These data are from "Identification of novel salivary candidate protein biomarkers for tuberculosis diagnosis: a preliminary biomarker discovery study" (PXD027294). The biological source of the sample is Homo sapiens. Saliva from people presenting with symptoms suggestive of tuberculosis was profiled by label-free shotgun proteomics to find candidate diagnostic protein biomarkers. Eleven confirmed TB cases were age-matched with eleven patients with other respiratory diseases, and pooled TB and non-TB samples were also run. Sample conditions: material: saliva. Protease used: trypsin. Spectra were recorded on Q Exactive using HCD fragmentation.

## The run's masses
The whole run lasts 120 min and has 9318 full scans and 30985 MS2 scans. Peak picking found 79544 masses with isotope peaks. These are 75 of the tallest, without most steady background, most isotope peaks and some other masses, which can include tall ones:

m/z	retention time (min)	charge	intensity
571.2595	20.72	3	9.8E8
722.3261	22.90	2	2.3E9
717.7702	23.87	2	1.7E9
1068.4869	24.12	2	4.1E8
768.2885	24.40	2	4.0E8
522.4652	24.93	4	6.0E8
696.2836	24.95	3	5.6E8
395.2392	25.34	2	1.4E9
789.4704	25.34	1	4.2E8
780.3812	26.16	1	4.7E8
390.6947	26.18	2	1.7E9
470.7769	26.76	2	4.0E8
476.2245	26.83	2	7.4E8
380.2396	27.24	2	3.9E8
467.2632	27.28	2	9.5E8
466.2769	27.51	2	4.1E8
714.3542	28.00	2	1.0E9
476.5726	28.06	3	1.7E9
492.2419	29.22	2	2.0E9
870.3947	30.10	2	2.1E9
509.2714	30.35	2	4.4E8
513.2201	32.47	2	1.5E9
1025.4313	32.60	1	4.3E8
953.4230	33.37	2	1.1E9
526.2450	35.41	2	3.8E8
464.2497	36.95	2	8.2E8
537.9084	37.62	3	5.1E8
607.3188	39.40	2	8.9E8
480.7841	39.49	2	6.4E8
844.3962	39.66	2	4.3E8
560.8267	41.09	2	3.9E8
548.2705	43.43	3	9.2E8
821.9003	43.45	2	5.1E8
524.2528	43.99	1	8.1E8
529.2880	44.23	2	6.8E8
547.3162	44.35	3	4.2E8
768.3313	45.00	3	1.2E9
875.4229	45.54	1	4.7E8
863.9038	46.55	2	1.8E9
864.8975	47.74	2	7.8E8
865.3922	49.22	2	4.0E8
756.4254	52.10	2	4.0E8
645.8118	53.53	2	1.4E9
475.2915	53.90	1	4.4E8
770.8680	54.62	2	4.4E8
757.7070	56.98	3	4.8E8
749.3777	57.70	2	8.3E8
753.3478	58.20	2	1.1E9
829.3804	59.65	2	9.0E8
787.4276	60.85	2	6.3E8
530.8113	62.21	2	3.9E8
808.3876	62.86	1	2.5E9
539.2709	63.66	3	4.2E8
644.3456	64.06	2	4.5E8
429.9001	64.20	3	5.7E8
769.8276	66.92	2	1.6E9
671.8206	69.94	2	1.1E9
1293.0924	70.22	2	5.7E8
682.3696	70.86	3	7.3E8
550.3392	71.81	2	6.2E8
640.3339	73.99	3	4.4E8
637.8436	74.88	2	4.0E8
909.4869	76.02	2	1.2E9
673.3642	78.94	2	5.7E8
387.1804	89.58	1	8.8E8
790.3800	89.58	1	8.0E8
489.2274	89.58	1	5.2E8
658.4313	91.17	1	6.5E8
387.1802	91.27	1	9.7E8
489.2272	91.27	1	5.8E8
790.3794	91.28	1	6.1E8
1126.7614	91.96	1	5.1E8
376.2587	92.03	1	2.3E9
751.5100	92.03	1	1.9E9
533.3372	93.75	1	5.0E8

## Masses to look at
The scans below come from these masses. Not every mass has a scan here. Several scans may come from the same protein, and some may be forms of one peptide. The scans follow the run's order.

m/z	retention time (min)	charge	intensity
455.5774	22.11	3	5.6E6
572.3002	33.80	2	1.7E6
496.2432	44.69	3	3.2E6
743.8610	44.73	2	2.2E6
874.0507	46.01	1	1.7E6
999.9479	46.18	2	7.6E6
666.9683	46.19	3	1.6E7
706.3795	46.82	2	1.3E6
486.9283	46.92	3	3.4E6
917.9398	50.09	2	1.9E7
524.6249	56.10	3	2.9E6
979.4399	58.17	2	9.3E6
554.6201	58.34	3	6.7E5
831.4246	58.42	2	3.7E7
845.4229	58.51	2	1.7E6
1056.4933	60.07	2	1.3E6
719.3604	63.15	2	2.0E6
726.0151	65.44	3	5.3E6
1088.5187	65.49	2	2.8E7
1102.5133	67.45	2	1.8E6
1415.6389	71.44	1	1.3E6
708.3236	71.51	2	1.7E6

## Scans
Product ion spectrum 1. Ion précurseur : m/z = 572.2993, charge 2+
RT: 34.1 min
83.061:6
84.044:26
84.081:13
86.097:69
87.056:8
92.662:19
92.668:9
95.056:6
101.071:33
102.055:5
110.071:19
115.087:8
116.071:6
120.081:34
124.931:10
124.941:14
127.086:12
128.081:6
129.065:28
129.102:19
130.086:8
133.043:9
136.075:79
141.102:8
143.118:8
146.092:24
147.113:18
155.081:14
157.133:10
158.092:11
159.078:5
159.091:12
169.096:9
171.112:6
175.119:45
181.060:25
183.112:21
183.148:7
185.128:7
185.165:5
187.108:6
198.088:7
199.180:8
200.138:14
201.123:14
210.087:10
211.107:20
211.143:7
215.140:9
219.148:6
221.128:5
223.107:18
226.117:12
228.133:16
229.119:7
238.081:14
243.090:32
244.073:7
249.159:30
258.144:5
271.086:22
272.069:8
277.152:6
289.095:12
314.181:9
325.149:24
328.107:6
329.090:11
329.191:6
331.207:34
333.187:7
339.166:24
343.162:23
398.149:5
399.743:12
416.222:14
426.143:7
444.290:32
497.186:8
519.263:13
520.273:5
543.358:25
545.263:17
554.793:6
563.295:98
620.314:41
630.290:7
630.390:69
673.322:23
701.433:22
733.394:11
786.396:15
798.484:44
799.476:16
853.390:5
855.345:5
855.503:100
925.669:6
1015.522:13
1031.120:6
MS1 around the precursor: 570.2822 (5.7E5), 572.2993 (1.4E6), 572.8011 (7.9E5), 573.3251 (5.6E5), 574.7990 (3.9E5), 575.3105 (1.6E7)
Sequence: QC[Carbamidomethyl]GPASVIGVR (99%)
Protein: Protein-glutamine gamma-glutamyltransferase E (TGM3, Q08188)
Fragment annotation: 84.044 is immonium Q-NH3, 86.097 is immonium L/I, 101.071 is a1, 133.043 is immonium C(cam), 158.092 is y1-NH3, 175.119 is y1, 226.117 is internal GPA, 258.144 is internal ASV, 271.086 is b2-H2O, 272.069 is b2-NH3, 289.095 is b2, 314.181 is y3-NH3, 328.107 is b3-H2O, 329.090 is b3-NH3, 331.207 is y3, 399.743 is y8^2, 426.143 is b4-NH3, 444.290 is y4, 543.358 is y5, 563.295 is prec-H2O^2, 630.390 is y6, 701.433 is y7, 798.484 is y8, 853.390 is b9-NH3, 855.503 is y9, 1015.522 is y10

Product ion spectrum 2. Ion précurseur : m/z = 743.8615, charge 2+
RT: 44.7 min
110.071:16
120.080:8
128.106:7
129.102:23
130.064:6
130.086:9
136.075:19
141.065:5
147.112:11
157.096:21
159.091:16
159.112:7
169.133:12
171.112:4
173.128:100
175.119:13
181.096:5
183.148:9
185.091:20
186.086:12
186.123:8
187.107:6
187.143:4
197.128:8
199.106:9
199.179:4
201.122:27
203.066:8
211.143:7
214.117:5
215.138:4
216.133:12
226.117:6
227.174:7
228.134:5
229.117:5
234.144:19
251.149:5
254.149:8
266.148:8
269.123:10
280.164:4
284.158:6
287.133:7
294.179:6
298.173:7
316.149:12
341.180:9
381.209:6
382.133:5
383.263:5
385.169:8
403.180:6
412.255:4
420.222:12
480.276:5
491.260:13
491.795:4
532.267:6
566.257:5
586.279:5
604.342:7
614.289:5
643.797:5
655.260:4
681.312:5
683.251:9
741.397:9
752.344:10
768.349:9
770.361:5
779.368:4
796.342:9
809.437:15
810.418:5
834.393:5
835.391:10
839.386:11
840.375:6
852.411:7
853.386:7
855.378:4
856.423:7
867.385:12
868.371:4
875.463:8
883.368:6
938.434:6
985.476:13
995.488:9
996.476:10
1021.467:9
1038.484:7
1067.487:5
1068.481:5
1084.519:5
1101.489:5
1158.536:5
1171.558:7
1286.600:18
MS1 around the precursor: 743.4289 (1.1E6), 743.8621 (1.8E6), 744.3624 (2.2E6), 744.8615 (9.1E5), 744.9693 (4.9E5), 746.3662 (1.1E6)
Sequence: SIDSVEDHLAWSK (99%)
Protein: Peroxiredoxin-6 (PRDX6, P30041)
Fragment annotation: 110.071 is immonium H, 129.102 is y1-H2O, 130.086 is y1-NH3, 147.112 is y1, 159.091 is immonium W, 173.128 is a2, 201.122 is b2, 216.133 is y2-H2O, 234.144 is y2, 316.149 is b3, 382.133 is internal EDH, 385.169 is b4-H2O, 403.180 is b4, 420.222 is y3, 491.260 is y4, 604.342 is y5, 643.797 is y11^2, 741.397 is y6, 855.378 is a8, 856.423 is y7, 883.368 is b8, 985.476 is y8, 996.476 is b9, 1067.487 is b10, 1171.558 is y10, 1286.600 is y11

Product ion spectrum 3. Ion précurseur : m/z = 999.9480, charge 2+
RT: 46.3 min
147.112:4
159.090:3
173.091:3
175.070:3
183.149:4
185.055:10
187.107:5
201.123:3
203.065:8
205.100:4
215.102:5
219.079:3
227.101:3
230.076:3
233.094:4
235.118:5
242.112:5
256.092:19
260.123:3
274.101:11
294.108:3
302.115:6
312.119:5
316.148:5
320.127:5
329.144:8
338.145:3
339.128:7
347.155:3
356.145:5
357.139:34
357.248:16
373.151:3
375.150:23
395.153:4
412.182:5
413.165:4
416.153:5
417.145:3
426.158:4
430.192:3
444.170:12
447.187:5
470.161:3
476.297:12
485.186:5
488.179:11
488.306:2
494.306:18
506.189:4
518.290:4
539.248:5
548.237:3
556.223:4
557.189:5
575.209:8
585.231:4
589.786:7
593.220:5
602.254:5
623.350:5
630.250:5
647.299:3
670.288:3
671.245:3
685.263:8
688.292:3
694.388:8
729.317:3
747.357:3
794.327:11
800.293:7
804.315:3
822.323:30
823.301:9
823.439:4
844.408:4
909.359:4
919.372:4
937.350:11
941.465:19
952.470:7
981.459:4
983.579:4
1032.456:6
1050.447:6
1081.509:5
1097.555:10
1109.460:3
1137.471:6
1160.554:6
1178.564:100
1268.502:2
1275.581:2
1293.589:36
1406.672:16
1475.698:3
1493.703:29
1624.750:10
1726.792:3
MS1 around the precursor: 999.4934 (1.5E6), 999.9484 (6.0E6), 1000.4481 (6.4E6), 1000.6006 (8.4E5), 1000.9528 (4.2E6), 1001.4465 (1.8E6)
Sequence: DSATMSLDPEEEAEHPIK (99%)
Protein: Protein-glutamine gamma-glutamyltransferase E (TGM3, Q08188)
Fragment annotation: 147.112 is y1, 173.091 is internal AT, 175.070 is a2, 185.055 is b2-H2O, 201.123 is internal SL, 203.065 is b2, 205.100 is internal TM-CO, 219.079 is internal MS, 227.101 is internal PE, 233.094 is internal TM, 235.118 is internal HP, 242.112 is internal SAT-H2O, 256.092 is b3-H2O, 260.123 is internal SAT, 274.101 is b3, 302.115 is internal TMS-H2O, 316.148 is internal SLD, 320.127 is internal TMS, 338.145 is internal AEH, 347.155 is a4, 356.145 is internal PEE, 357.139 is b4-H2O, 357.248 is y3, 375.150 is b4, 447.187 is internal MSLD, 476.297 is y4-H2O, 485.186 is internal PEEE, 488.179 is b5-H2O, 494.306 is y4, 506.189 is b5, 556.223 is internal PEEEA, 575.209 is b6-H2O, 589.786 is y10^2, 593.220 is b6, 623.350 is y5, 647.299 is y11^2, 685.263 is internal PEEEAE, 688.292 is b7-H2O, 694.388 is y6, 747.357 is y13^2, 952.470 is y8, 1081.509 is y9, 1160.554 is y10-H2O, 1178.564 is y10, 1275.581 is y11-H2O, 1293.589 is y11, 1406.672 is y12, 1475.698 is y13-H2O, 1493.703 is y13, 1624.750 is y14

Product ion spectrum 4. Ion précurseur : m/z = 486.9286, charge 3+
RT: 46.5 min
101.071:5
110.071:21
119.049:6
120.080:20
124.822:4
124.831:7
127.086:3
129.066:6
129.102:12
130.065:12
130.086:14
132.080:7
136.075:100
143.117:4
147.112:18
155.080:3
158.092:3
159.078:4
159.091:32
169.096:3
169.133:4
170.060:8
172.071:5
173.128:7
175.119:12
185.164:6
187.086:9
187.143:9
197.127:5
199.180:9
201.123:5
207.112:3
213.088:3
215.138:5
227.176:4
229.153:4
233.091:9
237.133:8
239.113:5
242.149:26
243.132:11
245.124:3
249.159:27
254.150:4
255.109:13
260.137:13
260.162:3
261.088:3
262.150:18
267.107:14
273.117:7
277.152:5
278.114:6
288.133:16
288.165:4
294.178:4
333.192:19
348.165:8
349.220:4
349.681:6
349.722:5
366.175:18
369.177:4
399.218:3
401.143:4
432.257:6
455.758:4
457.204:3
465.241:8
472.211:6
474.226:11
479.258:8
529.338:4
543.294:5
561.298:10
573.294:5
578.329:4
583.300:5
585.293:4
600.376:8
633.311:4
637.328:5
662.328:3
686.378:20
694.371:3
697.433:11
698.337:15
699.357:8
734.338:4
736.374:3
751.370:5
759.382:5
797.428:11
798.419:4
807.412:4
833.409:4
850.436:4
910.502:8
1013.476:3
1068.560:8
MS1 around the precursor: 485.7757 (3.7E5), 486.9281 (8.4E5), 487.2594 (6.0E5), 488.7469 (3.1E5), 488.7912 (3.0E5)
Sequence: IYNGTLVHEVWK (99%)
Protein: Protein-glutamine gamma-glutamyltransferase E (TGM3, Q08188)
Fragment annotation: 110.071 is immonium H, 129.102 is y1-H2O, 130.086 is y1-NH3, 136.075 is immonium Y, 147.112 is y1, 159.091 is immonium W, 249.159 is a2, 255.109 is internal NGT-H2O, 273.117 is internal NGT, 277.152 is b2, 333.192 is y2, 348.165 is internal VHE-H2O, 349.681 is y5^2, 366.175 is internal VHE, 399.218 is y6^2, 432.257 is y3, 455.758 is y7^2, 465.241 is internal VHEV, 479.258 is internal LVHE, 543.294 is y4-H2O, 561.298 is y4, 583.300 is y10-NH3^2, 797.428 is y6, 910.502 is y7, 1068.560 is y9

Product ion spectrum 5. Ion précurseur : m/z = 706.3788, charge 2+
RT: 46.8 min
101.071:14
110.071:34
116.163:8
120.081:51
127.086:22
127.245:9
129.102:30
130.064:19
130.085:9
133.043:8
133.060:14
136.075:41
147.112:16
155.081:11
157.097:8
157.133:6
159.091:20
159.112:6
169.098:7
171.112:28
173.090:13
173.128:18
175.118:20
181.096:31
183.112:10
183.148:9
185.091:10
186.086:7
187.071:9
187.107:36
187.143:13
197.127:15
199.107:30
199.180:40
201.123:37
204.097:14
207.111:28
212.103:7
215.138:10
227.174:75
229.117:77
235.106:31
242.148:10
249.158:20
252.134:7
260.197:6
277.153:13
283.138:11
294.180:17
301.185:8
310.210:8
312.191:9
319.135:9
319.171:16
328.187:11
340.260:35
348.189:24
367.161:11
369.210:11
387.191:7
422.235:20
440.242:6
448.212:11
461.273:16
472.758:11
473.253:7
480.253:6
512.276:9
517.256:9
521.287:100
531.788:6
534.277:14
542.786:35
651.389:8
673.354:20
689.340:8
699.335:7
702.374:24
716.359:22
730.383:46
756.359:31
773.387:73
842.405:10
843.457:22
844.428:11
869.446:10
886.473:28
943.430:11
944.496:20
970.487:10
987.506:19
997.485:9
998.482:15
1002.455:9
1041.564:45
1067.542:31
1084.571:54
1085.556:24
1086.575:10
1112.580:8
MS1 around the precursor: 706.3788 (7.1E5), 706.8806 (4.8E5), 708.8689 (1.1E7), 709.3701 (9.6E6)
Sequence: IDVPTLGPK[Carbamyl]EGSR (90%)
Protein: Protein-glutamine gamma-glutamyltransferase E (TGM3, Q08188)
Fragment annotation: 175.118 is y1, 201.123 is a2, 229.117 is b2, 294.180 is internal PTL-H2O, 312.191 is internal PTL, 319.171 is y3, 328.187 is b3, 369.210 is internal PTLG, 387.191 is y7^2, 448.212 is y4, 534.277 is y10-NH3^2, 542.786 is y10^2, 699.335 is y6-NH3, 716.359 is y6, 756.359 is y7-NH3, 773.387 is y7, 869.446 is y8-NH3, 886.473 is y8, 970.487 is y9-NH3, 987.506 is y9, 1067.542 is y10-NH3, 1084.571 is y10

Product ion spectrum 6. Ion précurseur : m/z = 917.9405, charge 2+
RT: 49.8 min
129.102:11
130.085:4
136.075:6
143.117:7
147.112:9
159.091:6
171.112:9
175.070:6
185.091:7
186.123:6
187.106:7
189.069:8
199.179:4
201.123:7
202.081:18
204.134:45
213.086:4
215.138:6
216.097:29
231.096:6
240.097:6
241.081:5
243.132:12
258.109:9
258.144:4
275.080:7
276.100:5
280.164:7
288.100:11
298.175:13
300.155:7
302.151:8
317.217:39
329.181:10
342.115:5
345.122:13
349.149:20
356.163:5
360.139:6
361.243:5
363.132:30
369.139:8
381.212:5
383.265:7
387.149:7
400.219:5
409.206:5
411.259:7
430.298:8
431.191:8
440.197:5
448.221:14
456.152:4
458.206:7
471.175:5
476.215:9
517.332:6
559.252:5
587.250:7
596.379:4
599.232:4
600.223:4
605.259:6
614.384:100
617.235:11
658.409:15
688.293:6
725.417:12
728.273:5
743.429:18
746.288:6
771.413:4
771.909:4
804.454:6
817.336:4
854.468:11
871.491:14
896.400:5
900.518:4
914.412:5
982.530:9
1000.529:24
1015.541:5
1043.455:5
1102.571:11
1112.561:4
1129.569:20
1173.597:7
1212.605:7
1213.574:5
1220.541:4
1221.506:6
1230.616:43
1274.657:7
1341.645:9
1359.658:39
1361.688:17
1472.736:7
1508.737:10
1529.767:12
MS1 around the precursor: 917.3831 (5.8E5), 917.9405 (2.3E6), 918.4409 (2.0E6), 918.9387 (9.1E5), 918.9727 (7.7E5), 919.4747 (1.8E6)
Sequence: SSMGLETEEQEPSIIGK (99%)
Protein: Protein-glutamine gamma-glutamyltransferase E (TGM3, Q08188)
Fragment annotation: 129.102 is y1-H2O, 130.085 is y1-NH3, 143.117 is internal GL-CO, 147.112 is y1, 171.112 is internal GL, 175.070 is b2, 185.091 is internal PS, 186.123 is y2-H2O, 187.106 is y2-NH3, 189.069 is internal MG, 201.123 is internal SI, 204.134 is y2, 213.086 is internal ET-H2O, 215.138 is internal LE-CO, 231.096 is internal ET, 240.097 is internal EQ-H2O, 243.132 is internal LE, 258.109 is internal EQ, 276.100 is internal SMG, 280.164 is internal PSI-H2O, 288.100 is b3-H2O, 298.175 is internal PSI, 300.155 is internal GLE, 302.151 is internal MGL, 317.217 is y3, 345.122 is b4-H2O, 360.139 is internal ETE, 363.132 is b4, 369.139 is internal EEQ-H2O, 387.149 is internal EEQ, 411.259 is internal PSII, 430.298 is y4, 448.221 is a5, 458.206 is b5-H2O, 476.215 is b5, 517.332 is y5, 587.250 is b6-H2O, 596.379 is y6-H2O, 605.259 is b6, 614.384 is y6, 688.293 is b7-H2O, 725.417 is y7-H2O, 743.429 is y7, 817.336 is b8-H2O, 871.491 is y8, 1000.529 is y9, 1129.569 is y10, 1212.605 is y11-H2O, 1230.616 is y11, 1341.645 is y12-H2O, 1359.658 is y12, 1472.736 is y13, 1529.767 is y14

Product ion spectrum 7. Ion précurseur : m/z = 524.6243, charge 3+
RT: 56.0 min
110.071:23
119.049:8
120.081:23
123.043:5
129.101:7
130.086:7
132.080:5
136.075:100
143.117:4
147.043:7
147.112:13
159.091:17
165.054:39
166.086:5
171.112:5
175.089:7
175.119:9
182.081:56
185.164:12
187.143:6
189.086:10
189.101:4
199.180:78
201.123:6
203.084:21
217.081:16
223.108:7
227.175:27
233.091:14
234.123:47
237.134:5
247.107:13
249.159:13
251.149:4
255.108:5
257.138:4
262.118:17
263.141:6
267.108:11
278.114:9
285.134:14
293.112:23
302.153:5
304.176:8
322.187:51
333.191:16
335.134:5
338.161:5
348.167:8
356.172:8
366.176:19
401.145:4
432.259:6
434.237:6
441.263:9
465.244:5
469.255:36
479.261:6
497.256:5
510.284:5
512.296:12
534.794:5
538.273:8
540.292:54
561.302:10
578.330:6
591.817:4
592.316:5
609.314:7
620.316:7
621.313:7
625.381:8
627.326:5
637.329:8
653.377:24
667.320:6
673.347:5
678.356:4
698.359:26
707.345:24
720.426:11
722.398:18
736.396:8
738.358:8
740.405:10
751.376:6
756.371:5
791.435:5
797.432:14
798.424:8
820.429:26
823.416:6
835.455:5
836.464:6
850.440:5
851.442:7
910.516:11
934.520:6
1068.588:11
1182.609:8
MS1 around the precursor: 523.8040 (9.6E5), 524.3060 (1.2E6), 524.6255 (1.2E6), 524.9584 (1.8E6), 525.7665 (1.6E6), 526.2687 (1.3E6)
Against scan 4, the neutral mass is about 113.09 Da heavier. Recurring here: that scan's y1, y2, y3, y6 and y7.
Sequence: IIYNGTLVHEVWK (99%)
Protein: Protein-glutamine gamma-glutamyltransferase E (TGM3, Q08188)
Fragment annotation: 110.071 is immonium H, 129.101 is y1-H2O, 130.086 is y1-NH3, 136.075 is immonium Y, 147.112 is y1, 159.091 is immonium W, 199.180 is a2, 227.175 is b2, 333.191 is y2, 335.134 is internal YNG, 348.167 is internal VHE-H2O, 366.176 is internal VHE, 432.259 is y3, 465.244 is internal VHEV, 479.261 is internal LVHE, 534.794 is y9^2, 561.302 is b5, 591.817 is y10^2, 592.316 is y10^2 13C, 673.347 is y11^2, 698.359 is y5, 797.432 is y6, 910.516 is y7, 1068.588 is y9

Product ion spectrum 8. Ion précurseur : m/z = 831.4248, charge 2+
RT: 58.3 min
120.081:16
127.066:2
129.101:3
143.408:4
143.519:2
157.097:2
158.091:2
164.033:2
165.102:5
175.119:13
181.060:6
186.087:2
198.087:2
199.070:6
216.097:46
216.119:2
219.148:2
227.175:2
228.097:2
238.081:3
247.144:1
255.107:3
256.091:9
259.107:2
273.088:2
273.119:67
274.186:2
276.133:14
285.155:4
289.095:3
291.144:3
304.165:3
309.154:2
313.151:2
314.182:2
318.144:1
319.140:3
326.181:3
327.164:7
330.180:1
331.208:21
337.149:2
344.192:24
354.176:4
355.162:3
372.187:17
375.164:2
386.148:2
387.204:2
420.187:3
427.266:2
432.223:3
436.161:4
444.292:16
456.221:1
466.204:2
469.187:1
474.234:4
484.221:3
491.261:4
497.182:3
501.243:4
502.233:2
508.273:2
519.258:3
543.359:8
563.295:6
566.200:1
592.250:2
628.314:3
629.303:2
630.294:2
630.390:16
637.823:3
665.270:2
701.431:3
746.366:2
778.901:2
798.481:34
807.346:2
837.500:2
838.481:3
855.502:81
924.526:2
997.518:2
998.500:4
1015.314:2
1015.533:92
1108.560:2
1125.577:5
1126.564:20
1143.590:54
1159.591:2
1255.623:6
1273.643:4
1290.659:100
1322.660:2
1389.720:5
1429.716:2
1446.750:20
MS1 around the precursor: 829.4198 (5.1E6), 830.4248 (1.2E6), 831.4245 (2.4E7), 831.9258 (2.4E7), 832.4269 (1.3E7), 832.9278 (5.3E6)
Against scan 1, this peptide measures about 518.25 Da heavier. Recurring here: scan 1's y3, y4, y5, y6, y7, y8, y9 and y10. Moved by the same mass: scan 1's b2 to 807.346 (b7 here).
Sequence: SQGVFQC[Carbamidomethyl]GPASVIGVR (99%)
Protein: Protein-glutamine gamma-glutamyltransferase E (TGM3, Q08188)
Fragment annotation: 120.081 is immonium F, 129.101 is internal GV-CO, 157.097 is internal GV, 158.091 is y1-NH3, 175.119 is y1, 186.087 is internal QG, 198.087 is b2-H2O, 199.070 is b2-NH3, 216.097 is b2, 219.148 is internal VF-CO, 247.144 is internal VF, 255.107 is b3-H2O, 256.091 is b3-NH3, 273.119 is b3, 274.186 is y2, 276.133 is internal FQ, 285.155 is internal QGV, 289.095 is internal QC[Carbamidomethyl], 304.165 is internal GVF, 313.151 is internal GPAS, 314.182 is y3-NH3, 331.208 is y3, 344.192 is a4, 354.176 is b4-H2O, 355.162 is b4-NH3, 372.187 is b4, 386.148 is internal C[Carbamidomethyl]GPA, 427.266 is y4-NH3, 432.223 is internal QGVF, 436.161 is internal FQC[Carbamidomethyl], 444.292 is y4, 491.261 is a5, 501.243 is b5-H2O, 502.233 is b5-NH3, 508.273 is y10^2, 519.258 is b5, 543.359 is y5, 563.295 is y11-H2O^2, 629.303 is b6-H2O, 630.390 is y6, 701.431 is y7, 778.901 is y15-H2O^2, 798.481 is y8, 807.346 is b7, 837.500 is y9-H2O, 838.481 is y9-NH3, 855.502 is y9, 997.518 is y10-H2O, 998.500 is y10-NH3, 1015.533 is y10, 1125.577 is y11-H2O, 1126.564 is y11-NH3, 1143.590 is y11, 1273.643 is y12-NH3, 1290.659 is y12, 1389.720 is y13, 1429.716 is y14-NH3, 1446.750 is y14

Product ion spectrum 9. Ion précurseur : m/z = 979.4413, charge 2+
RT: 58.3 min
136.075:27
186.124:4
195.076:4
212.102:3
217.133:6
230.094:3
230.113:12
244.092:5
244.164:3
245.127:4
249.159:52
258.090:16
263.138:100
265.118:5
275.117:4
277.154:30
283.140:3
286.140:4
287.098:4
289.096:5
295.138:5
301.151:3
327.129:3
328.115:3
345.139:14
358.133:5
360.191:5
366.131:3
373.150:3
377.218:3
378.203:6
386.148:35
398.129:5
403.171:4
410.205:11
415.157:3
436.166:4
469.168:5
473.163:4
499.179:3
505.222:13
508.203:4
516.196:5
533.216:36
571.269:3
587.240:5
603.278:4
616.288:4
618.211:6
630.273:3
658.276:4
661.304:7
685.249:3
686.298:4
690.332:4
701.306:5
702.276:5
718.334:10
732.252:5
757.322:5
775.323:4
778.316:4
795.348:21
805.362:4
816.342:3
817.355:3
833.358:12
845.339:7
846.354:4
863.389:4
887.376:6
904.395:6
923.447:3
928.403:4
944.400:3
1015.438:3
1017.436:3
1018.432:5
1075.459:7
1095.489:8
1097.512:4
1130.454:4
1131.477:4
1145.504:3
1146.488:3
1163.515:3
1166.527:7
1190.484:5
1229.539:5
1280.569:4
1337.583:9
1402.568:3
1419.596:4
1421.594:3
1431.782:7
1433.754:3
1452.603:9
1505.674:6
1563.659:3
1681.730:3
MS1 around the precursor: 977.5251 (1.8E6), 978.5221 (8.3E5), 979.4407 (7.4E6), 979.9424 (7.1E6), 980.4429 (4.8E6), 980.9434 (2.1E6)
Sequence: LYTQDGNADGKPC[Carbamidomethyl]QFPF (99%)
Protein: Matrix metalloproteinase-9 (MMP9, P14780)
Fragment annotation: 136.075 is immonium Y, 186.124 is internal GK, 212.102 is internal TQ-H2O, 230.094 is internal PC[Carbamidomethyl]-CO, 230.113 is internal TQ, 244.092 is internal QD, 245.127 is y2-H2O, 249.159 is a2, 258.090 is internal PC[Carbamidomethyl], 263.138 is y2, 265.118 is internal YT, 277.154 is b2, 287.098 is internal DGN, 289.096 is internal C[Carbamidomethyl]Q, 301.151 is internal DGK, 327.129 is internal TQD-H2O, 345.139 is internal TQD, 358.133 is internal DGNA, 360.191 is b3-H2O, 378.203 is b3, 386.148 is internal PC[Carbamidomethyl]Q, 410.205 is y3, 415.157 is internal QDGN, 436.166 is internal C[Carbamidomethyl]QF, 508.203 is internal YTQD, 533.216 is internal PC[Carbamidomethyl]QF, 603.278 is b5-H2O, 630.273 is internal PC[Carbamidomethyl]QFP, 775.323 is b7-NH3, 778.316 is y6-NH3, 795.348 is y6, 846.354 is b8-NH3, 863.389 is b8, 923.447 is y7, 1017.436 is b10-H2O, 1095.489 is y9, 1145.504 is b11-H2O, 1146.488 is b11-NH3, 1163.515 is b11, 1166.527 is y10, 1280.569 is y11, 1337.583 is y12, 1452.603 is y13, 1563.659 is y14-NH3, 1681.730 is y15

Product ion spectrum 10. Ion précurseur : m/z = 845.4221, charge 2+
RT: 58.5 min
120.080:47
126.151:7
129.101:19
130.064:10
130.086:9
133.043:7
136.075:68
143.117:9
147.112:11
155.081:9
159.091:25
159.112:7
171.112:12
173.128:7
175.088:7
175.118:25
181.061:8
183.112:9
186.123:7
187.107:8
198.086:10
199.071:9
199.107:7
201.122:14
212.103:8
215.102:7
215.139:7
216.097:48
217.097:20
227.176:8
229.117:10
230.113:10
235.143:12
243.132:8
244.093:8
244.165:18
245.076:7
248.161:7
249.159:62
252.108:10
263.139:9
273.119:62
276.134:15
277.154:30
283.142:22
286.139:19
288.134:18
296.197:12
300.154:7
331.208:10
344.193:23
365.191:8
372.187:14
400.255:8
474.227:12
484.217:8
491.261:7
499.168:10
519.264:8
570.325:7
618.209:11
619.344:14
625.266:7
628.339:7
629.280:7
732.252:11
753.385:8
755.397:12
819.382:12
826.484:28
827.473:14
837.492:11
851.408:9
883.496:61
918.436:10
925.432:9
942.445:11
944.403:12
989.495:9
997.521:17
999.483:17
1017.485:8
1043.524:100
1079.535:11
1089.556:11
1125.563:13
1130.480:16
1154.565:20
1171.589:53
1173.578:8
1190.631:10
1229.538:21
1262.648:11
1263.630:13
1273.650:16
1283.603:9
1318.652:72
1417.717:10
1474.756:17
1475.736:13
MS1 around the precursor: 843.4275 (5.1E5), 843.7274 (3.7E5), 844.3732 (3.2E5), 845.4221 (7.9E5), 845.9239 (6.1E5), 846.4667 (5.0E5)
Against scan 8, this peptide measures about 27.99 Da heavier. The peaks in common include that scan's b2, b3, b4, b5, y1 and y3. Shifted by that mass: that scan's y8 to 826.484, y9 to 883.496, y10 to 1043.524, y11 to 1171.589, y12 to 1318.652.
Sequence: SQGVFQC[Carbamidomethyl]GPAS[Formyl]VIGVR (85%)
Protein: Protein-glutamine gamma-glutamyltransferase E (TGM3, Q08188)
Fragment annotation: 120.080 is immonium F, 133.043 is immonium C(cam), 175.118 is y1, 198.086 is b2-H2O, 199.071 is b2-NH3, 216.097 is b2, 273.119 is b3, 286.139 is internal AS[Formyl]V, 331.208 is y3, 344.193 is a4, 372.187 is b4, 491.261 is a5, 519.264 is b5, 826.484 is y8, 883.496 is y9, 944.403 is b9-NH3, 1043.524 is y10, 1154.565 is y11-NH3, 1171.589 is y11, 1229.538 is b12-NH3, 1318.652 is y12, 1417.717 is y13, 1474.756 is y14

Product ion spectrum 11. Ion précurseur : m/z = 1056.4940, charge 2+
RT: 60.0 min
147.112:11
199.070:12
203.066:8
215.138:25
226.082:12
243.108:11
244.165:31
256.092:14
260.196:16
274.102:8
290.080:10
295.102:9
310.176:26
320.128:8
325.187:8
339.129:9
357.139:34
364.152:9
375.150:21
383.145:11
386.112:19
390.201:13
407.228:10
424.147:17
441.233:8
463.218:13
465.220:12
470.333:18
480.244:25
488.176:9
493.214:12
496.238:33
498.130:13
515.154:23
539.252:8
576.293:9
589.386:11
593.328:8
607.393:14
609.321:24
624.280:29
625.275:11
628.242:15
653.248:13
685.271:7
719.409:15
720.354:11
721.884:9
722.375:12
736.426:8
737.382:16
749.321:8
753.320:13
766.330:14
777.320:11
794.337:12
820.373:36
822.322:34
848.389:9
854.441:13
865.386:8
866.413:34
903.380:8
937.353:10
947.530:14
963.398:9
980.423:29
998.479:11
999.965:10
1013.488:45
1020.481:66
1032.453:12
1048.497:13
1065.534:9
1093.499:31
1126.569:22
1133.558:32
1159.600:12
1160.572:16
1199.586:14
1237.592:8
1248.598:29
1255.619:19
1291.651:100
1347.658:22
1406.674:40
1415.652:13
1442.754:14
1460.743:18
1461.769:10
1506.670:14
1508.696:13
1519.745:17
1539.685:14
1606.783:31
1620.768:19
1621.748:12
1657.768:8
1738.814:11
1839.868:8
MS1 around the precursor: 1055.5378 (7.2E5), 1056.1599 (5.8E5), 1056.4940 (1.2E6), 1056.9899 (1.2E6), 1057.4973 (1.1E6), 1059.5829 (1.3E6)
Against scan 3, this peptide measures about 113.09 Da heavier. The peaks in common include scan 3's b2, b3 and b4. Moved by the same mass: that scan's y1 to 260.196 (y2 here), y3 to 470.333 (y4 here), y4 to 607.393 (y5 here), y5 to 736.426 (y6 here), y10 to 1291.651 (y11 here).
Sequence: DSATMSLDPEEEAEHPIKI (99%)
Protein: Protein-glutamine gamma-glutamyltransferase E (TGM3, Q08188)
Fragment annotation: 203.066 is b2, 256.092 is b3-H2O, 260.196 is y2, 274.102 is b3, 320.128 is internal TMS, 357.139 is b4-H2O, 375.150 is b4, 470.333 is y4, 488.176 is b5-H2O, 607.393 is y5, 685.271 is internal PEEEAE, 719.409 is y6-NH3, 736.426 is y6, 1291.651 is y11, 1406.674 is y12, 1606.783 is y14

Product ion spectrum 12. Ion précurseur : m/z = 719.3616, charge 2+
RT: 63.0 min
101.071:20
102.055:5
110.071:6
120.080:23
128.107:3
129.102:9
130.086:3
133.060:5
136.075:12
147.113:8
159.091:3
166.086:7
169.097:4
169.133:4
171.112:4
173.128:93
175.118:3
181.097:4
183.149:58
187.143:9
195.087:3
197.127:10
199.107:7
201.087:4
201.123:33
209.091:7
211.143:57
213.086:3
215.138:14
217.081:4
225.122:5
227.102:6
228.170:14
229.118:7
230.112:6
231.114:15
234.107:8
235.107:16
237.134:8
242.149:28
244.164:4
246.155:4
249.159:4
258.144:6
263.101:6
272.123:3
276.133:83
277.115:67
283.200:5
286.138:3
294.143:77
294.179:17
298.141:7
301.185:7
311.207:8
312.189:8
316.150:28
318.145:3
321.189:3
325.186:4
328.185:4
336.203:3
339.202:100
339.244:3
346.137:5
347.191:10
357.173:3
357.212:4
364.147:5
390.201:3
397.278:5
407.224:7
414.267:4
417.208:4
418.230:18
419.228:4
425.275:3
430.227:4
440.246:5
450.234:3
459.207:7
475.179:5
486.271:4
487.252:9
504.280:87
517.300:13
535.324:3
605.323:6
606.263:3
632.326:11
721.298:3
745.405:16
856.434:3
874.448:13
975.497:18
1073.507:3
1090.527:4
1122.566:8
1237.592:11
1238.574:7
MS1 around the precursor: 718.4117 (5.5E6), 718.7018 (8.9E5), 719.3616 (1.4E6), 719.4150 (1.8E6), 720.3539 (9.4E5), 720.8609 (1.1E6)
Sequence: SLDFTELDVAAEK (99%)
Protein: Angiotensinogen (AGT, P01019)
Fragment annotation: 102.055 is immonium E, 120.080 is immonium F, 129.102 is y1-H2O, 130.086 is y1-NH3, 147.113 is y1, 173.128 is a2, 201.123 is b2, 242.149 is internal VAA, 258.144 is y2-H2O, 272.123 is internal AAE, 286.138 is internal DVA, 298.141 is b3-H2O, 316.150 is b3, 328.185 is internal LDV, 346.137 is internal DFT-H2O, 347.191 is y3, 357.173 is internal DVAA, 364.147 is internal DFT, 418.230 is y4, 459.207 is internal TELD, 517.300 is y5, 632.326 is y6, 745.405 is y7, 856.434 is y8-H2O, 874.448 is y8, 975.497 is y9, 1073.507 is b10-H2O, 1122.566 is y10, 1237.592 is y11

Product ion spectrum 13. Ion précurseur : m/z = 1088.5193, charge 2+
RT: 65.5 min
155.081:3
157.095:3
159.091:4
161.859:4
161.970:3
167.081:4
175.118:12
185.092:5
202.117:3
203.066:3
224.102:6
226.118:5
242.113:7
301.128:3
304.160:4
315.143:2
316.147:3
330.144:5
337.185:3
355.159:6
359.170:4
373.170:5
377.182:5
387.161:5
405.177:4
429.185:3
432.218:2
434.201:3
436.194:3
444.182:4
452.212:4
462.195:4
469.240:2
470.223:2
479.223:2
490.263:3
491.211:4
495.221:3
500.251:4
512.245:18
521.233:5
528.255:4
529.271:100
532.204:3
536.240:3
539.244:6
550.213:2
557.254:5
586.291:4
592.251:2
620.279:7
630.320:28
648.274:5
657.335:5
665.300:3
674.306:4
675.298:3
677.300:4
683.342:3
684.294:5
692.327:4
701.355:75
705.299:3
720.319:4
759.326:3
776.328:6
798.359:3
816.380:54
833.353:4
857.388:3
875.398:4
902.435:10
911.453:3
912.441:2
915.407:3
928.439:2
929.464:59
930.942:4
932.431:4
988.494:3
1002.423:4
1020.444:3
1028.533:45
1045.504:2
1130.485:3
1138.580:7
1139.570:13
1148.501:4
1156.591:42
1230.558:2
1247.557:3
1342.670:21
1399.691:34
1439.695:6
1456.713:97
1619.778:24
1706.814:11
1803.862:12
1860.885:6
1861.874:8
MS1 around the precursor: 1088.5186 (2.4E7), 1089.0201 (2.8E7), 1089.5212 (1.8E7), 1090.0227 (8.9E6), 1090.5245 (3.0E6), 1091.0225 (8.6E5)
Sequence: SDLGPSYGGWQVLDATPQER (99%)
Protein: Protein-glutamine gamma-glutamyltransferase E (TGM3, Q08188)
Fragment annotation: 155.081 is internal GP, 157.095 is internal PS-CO, 159.091 is immonium W, 167.081 is internal PS-H2O, 175.118 is y1, 185.092 is internal PS, 203.066 is b2, 224.102 is internal GPS-H2O, 226.118 is internal PQ, 242.113 is internal GPS, 301.128 is internal GGW, 304.160 is y2, 315.143 is internal WQ, 316.147 is b3, 355.159 is b4-H2O, 373.170 is b4, 405.177 is internal GPSY, 429.185 is internal GGWQ, 432.218 is y3, 452.212 is b5-H2O, 462.195 is internal PSYGG, 470.223 is b5, 512.245 is y4-NH3, 529.271 is y4, 539.244 is b6-H2O, 557.254 is b6, 630.320 is y5, 648.274 is internal PSYGGW, 683.342 is y6-H2O, 692.327 is a7, 701.355 is y6, 720.319 is b7, 759.326 is b8-H2O, 816.380 is y7, 902.435 is y16^2, 911.453 is y8-H2O, 912.441 is y8-NH3, 929.464 is y8, 930.942 is y17^2, 1002.423 is b10-H2O, 1020.444 is b10, 1028.533 is y9, 1130.485 is b11-H2O, 1138.580 is y10-H2O, 1139.570 is y10-NH3, 1148.501 is b11, 1156.591 is y10, 1247.557 is b12, 1342.670 is y11, 1399.691 is y12, 1439.695 is y13-NH3, 1456.713 is y13, 1619.778 is y14, 1706.814 is y15, 1803.862 is y16, 1860.885 is y17, 1861.874 is y17 13C

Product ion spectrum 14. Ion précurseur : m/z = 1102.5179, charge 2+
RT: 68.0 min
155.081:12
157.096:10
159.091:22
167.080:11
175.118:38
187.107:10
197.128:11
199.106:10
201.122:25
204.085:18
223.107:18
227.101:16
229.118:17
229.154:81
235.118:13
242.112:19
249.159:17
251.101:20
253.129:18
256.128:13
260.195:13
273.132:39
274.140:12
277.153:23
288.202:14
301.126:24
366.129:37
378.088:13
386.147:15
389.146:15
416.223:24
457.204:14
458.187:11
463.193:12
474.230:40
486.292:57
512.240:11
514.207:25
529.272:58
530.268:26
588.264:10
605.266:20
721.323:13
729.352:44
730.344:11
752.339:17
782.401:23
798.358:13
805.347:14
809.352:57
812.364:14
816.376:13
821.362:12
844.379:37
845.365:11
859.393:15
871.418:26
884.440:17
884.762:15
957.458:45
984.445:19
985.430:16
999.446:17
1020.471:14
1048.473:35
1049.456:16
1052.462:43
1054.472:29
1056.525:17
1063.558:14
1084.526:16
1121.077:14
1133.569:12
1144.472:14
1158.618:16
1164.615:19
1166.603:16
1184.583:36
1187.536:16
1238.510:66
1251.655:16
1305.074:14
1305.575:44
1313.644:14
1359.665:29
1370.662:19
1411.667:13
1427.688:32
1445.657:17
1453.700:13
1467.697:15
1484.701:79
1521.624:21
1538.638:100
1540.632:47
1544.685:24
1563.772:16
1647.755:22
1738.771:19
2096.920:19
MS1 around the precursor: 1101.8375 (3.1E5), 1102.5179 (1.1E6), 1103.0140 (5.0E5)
Relative to scan 13, the neutral mass is about 28.00 Da heavier. The peaks in common include that scan's y1 and y4. Moved by the same mass: that scan's y6 to 729.352, y7 to 844.379, y8 to 957.458, y9 to 1056.525, y10 to 1184.583.
Sequence: SDLGPSYGGWQVLDAT[Formyl]PQER (85%)
Protein: Protein-glutamine gamma-glutamyltransferase E (TGM3, Q08188)
Fragment annotation: 159.091 is immonium W, 175.118 is y1, 242.112 is internal GPS, 301.126 is internal GGW, 512.240 is y4-NH3, 529.272 is y4, 729.352 is y6, 844.379 is y7, 859.393 is y15-NH3^2, 957.458 is y8, 1056.525 is y9, 1184.583 is y10, 1370.662 is y11, 1427.688 is y12, 1467.697 is y13-NH3, 1484.701 is y13, 1647.755 is y14

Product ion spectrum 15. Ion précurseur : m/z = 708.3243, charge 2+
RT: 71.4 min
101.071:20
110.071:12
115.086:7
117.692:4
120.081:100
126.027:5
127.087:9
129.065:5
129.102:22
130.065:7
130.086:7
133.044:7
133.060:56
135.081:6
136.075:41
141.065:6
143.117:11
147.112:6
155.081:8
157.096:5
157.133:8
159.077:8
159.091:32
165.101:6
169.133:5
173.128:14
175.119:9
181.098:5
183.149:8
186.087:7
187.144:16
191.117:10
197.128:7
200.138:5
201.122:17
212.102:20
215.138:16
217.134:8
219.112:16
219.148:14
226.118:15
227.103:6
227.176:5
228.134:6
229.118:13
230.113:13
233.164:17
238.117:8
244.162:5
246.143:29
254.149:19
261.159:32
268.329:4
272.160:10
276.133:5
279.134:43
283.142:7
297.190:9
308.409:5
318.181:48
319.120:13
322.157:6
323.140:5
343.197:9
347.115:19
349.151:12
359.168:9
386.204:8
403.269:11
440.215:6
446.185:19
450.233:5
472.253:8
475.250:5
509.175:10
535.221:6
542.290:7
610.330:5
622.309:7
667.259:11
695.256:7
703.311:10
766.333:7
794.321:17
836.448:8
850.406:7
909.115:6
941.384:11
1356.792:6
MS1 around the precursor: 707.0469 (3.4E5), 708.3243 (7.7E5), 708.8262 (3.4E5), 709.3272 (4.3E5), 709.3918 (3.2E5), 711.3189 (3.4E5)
Sequence: YGQC[Carbamidomethyl]WVFAGTLN (99%)
Protein: Protein-glutamine gamma-glutamyltransferase E (TGM3, Q08188)
Fragment annotation: 101.071 is immonium Q, 120.081 is immonium F, 133.044 is immonium C(cam), 133.060 is y1, 136.075 is immonium Y, 159.091 is immonium W, 212.102 is internal AGT-H2O, 228.134 is y2-H2O, 229.118 is y2-NH3, 230.113 is internal AGT, 246.143 is y2, 254.149 is internal GTL-H2O, 272.160 is internal GTL, 276.133 is internal FAG, 318.181 is internal VFA, 343.197 is internal AGTL, 349.151 is b3, 386.204 is y4-H2O, 446.185 is internal C[Carbamidomethyl]WV, 475.250 is y5, 509.175 is b4, 622.309 is y6, 667.259 is a5, 695.256 is b5, 766.333 is a6, 794.321 is b6, 941.384 is b7

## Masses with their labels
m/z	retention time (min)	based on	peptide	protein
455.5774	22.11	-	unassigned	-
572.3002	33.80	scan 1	QC[Carbamidomethyl]GPASVIGVR	TGM3
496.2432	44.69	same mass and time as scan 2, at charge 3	SIDSVEDHLAWSK	PRDX6
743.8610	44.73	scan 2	SIDSVEDHLAWSK	PRDX6
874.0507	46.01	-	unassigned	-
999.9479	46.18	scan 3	DSATMSLDPEEEAEHPIK	TGM3
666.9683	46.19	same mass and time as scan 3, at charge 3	DSATMSLDPEEEAEHPIK	TGM3
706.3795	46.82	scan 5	IDVPTLGPK[Carbamyl]EGSR	TGM3
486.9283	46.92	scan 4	IYNGTLVHEVWK	TGM3
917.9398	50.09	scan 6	SSMGLETEEQEPSIIGK	TGM3
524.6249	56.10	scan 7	IIYNGTLVHEVWK	TGM3
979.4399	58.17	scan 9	LYTQDGNADGKPC[Carbamidomethyl]QFPF	MMP9
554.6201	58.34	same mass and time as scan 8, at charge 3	SQGVFQC[Carbamidomethyl]GPASVIGVR	TGM3
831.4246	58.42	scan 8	SQGVFQC[Carbamidomethyl]GPASVIGVR	TGM3
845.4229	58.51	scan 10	SQGVFQC[Carbamidomethyl]GPAS[Formyl]VIGVR	TGM3
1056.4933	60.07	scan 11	DSATMSLDPEEEAEHPIKI	TGM3
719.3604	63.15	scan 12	SLDFTELDVAAEK	AGT
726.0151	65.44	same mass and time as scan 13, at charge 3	SDLGPSYGGWQVLDATPQER	TGM3
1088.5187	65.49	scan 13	SDLGPSYGGWQVLDATPQER	TGM3
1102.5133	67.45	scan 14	SDLGPSYGGWQVLDAT[Formyl]PQER	TGM3
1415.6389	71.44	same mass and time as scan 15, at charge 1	YGQC[Carbamidomethyl]WVFAGTLN	TGM3
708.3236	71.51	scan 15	YGQC[Carbamidomethyl]WVFAGTLN	TGM3

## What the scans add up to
- Scans 1, 3, 4, 5, 6, 7, 8, 10, 11, 13, 14 and 15: 10 peptides of Protein-glutamine gamma-glutamyltransferase E (TGM3, Q08188). These scans cover residues 270-281, 341-376, 470-486, 524-555 and 644-656 of its 693 residues.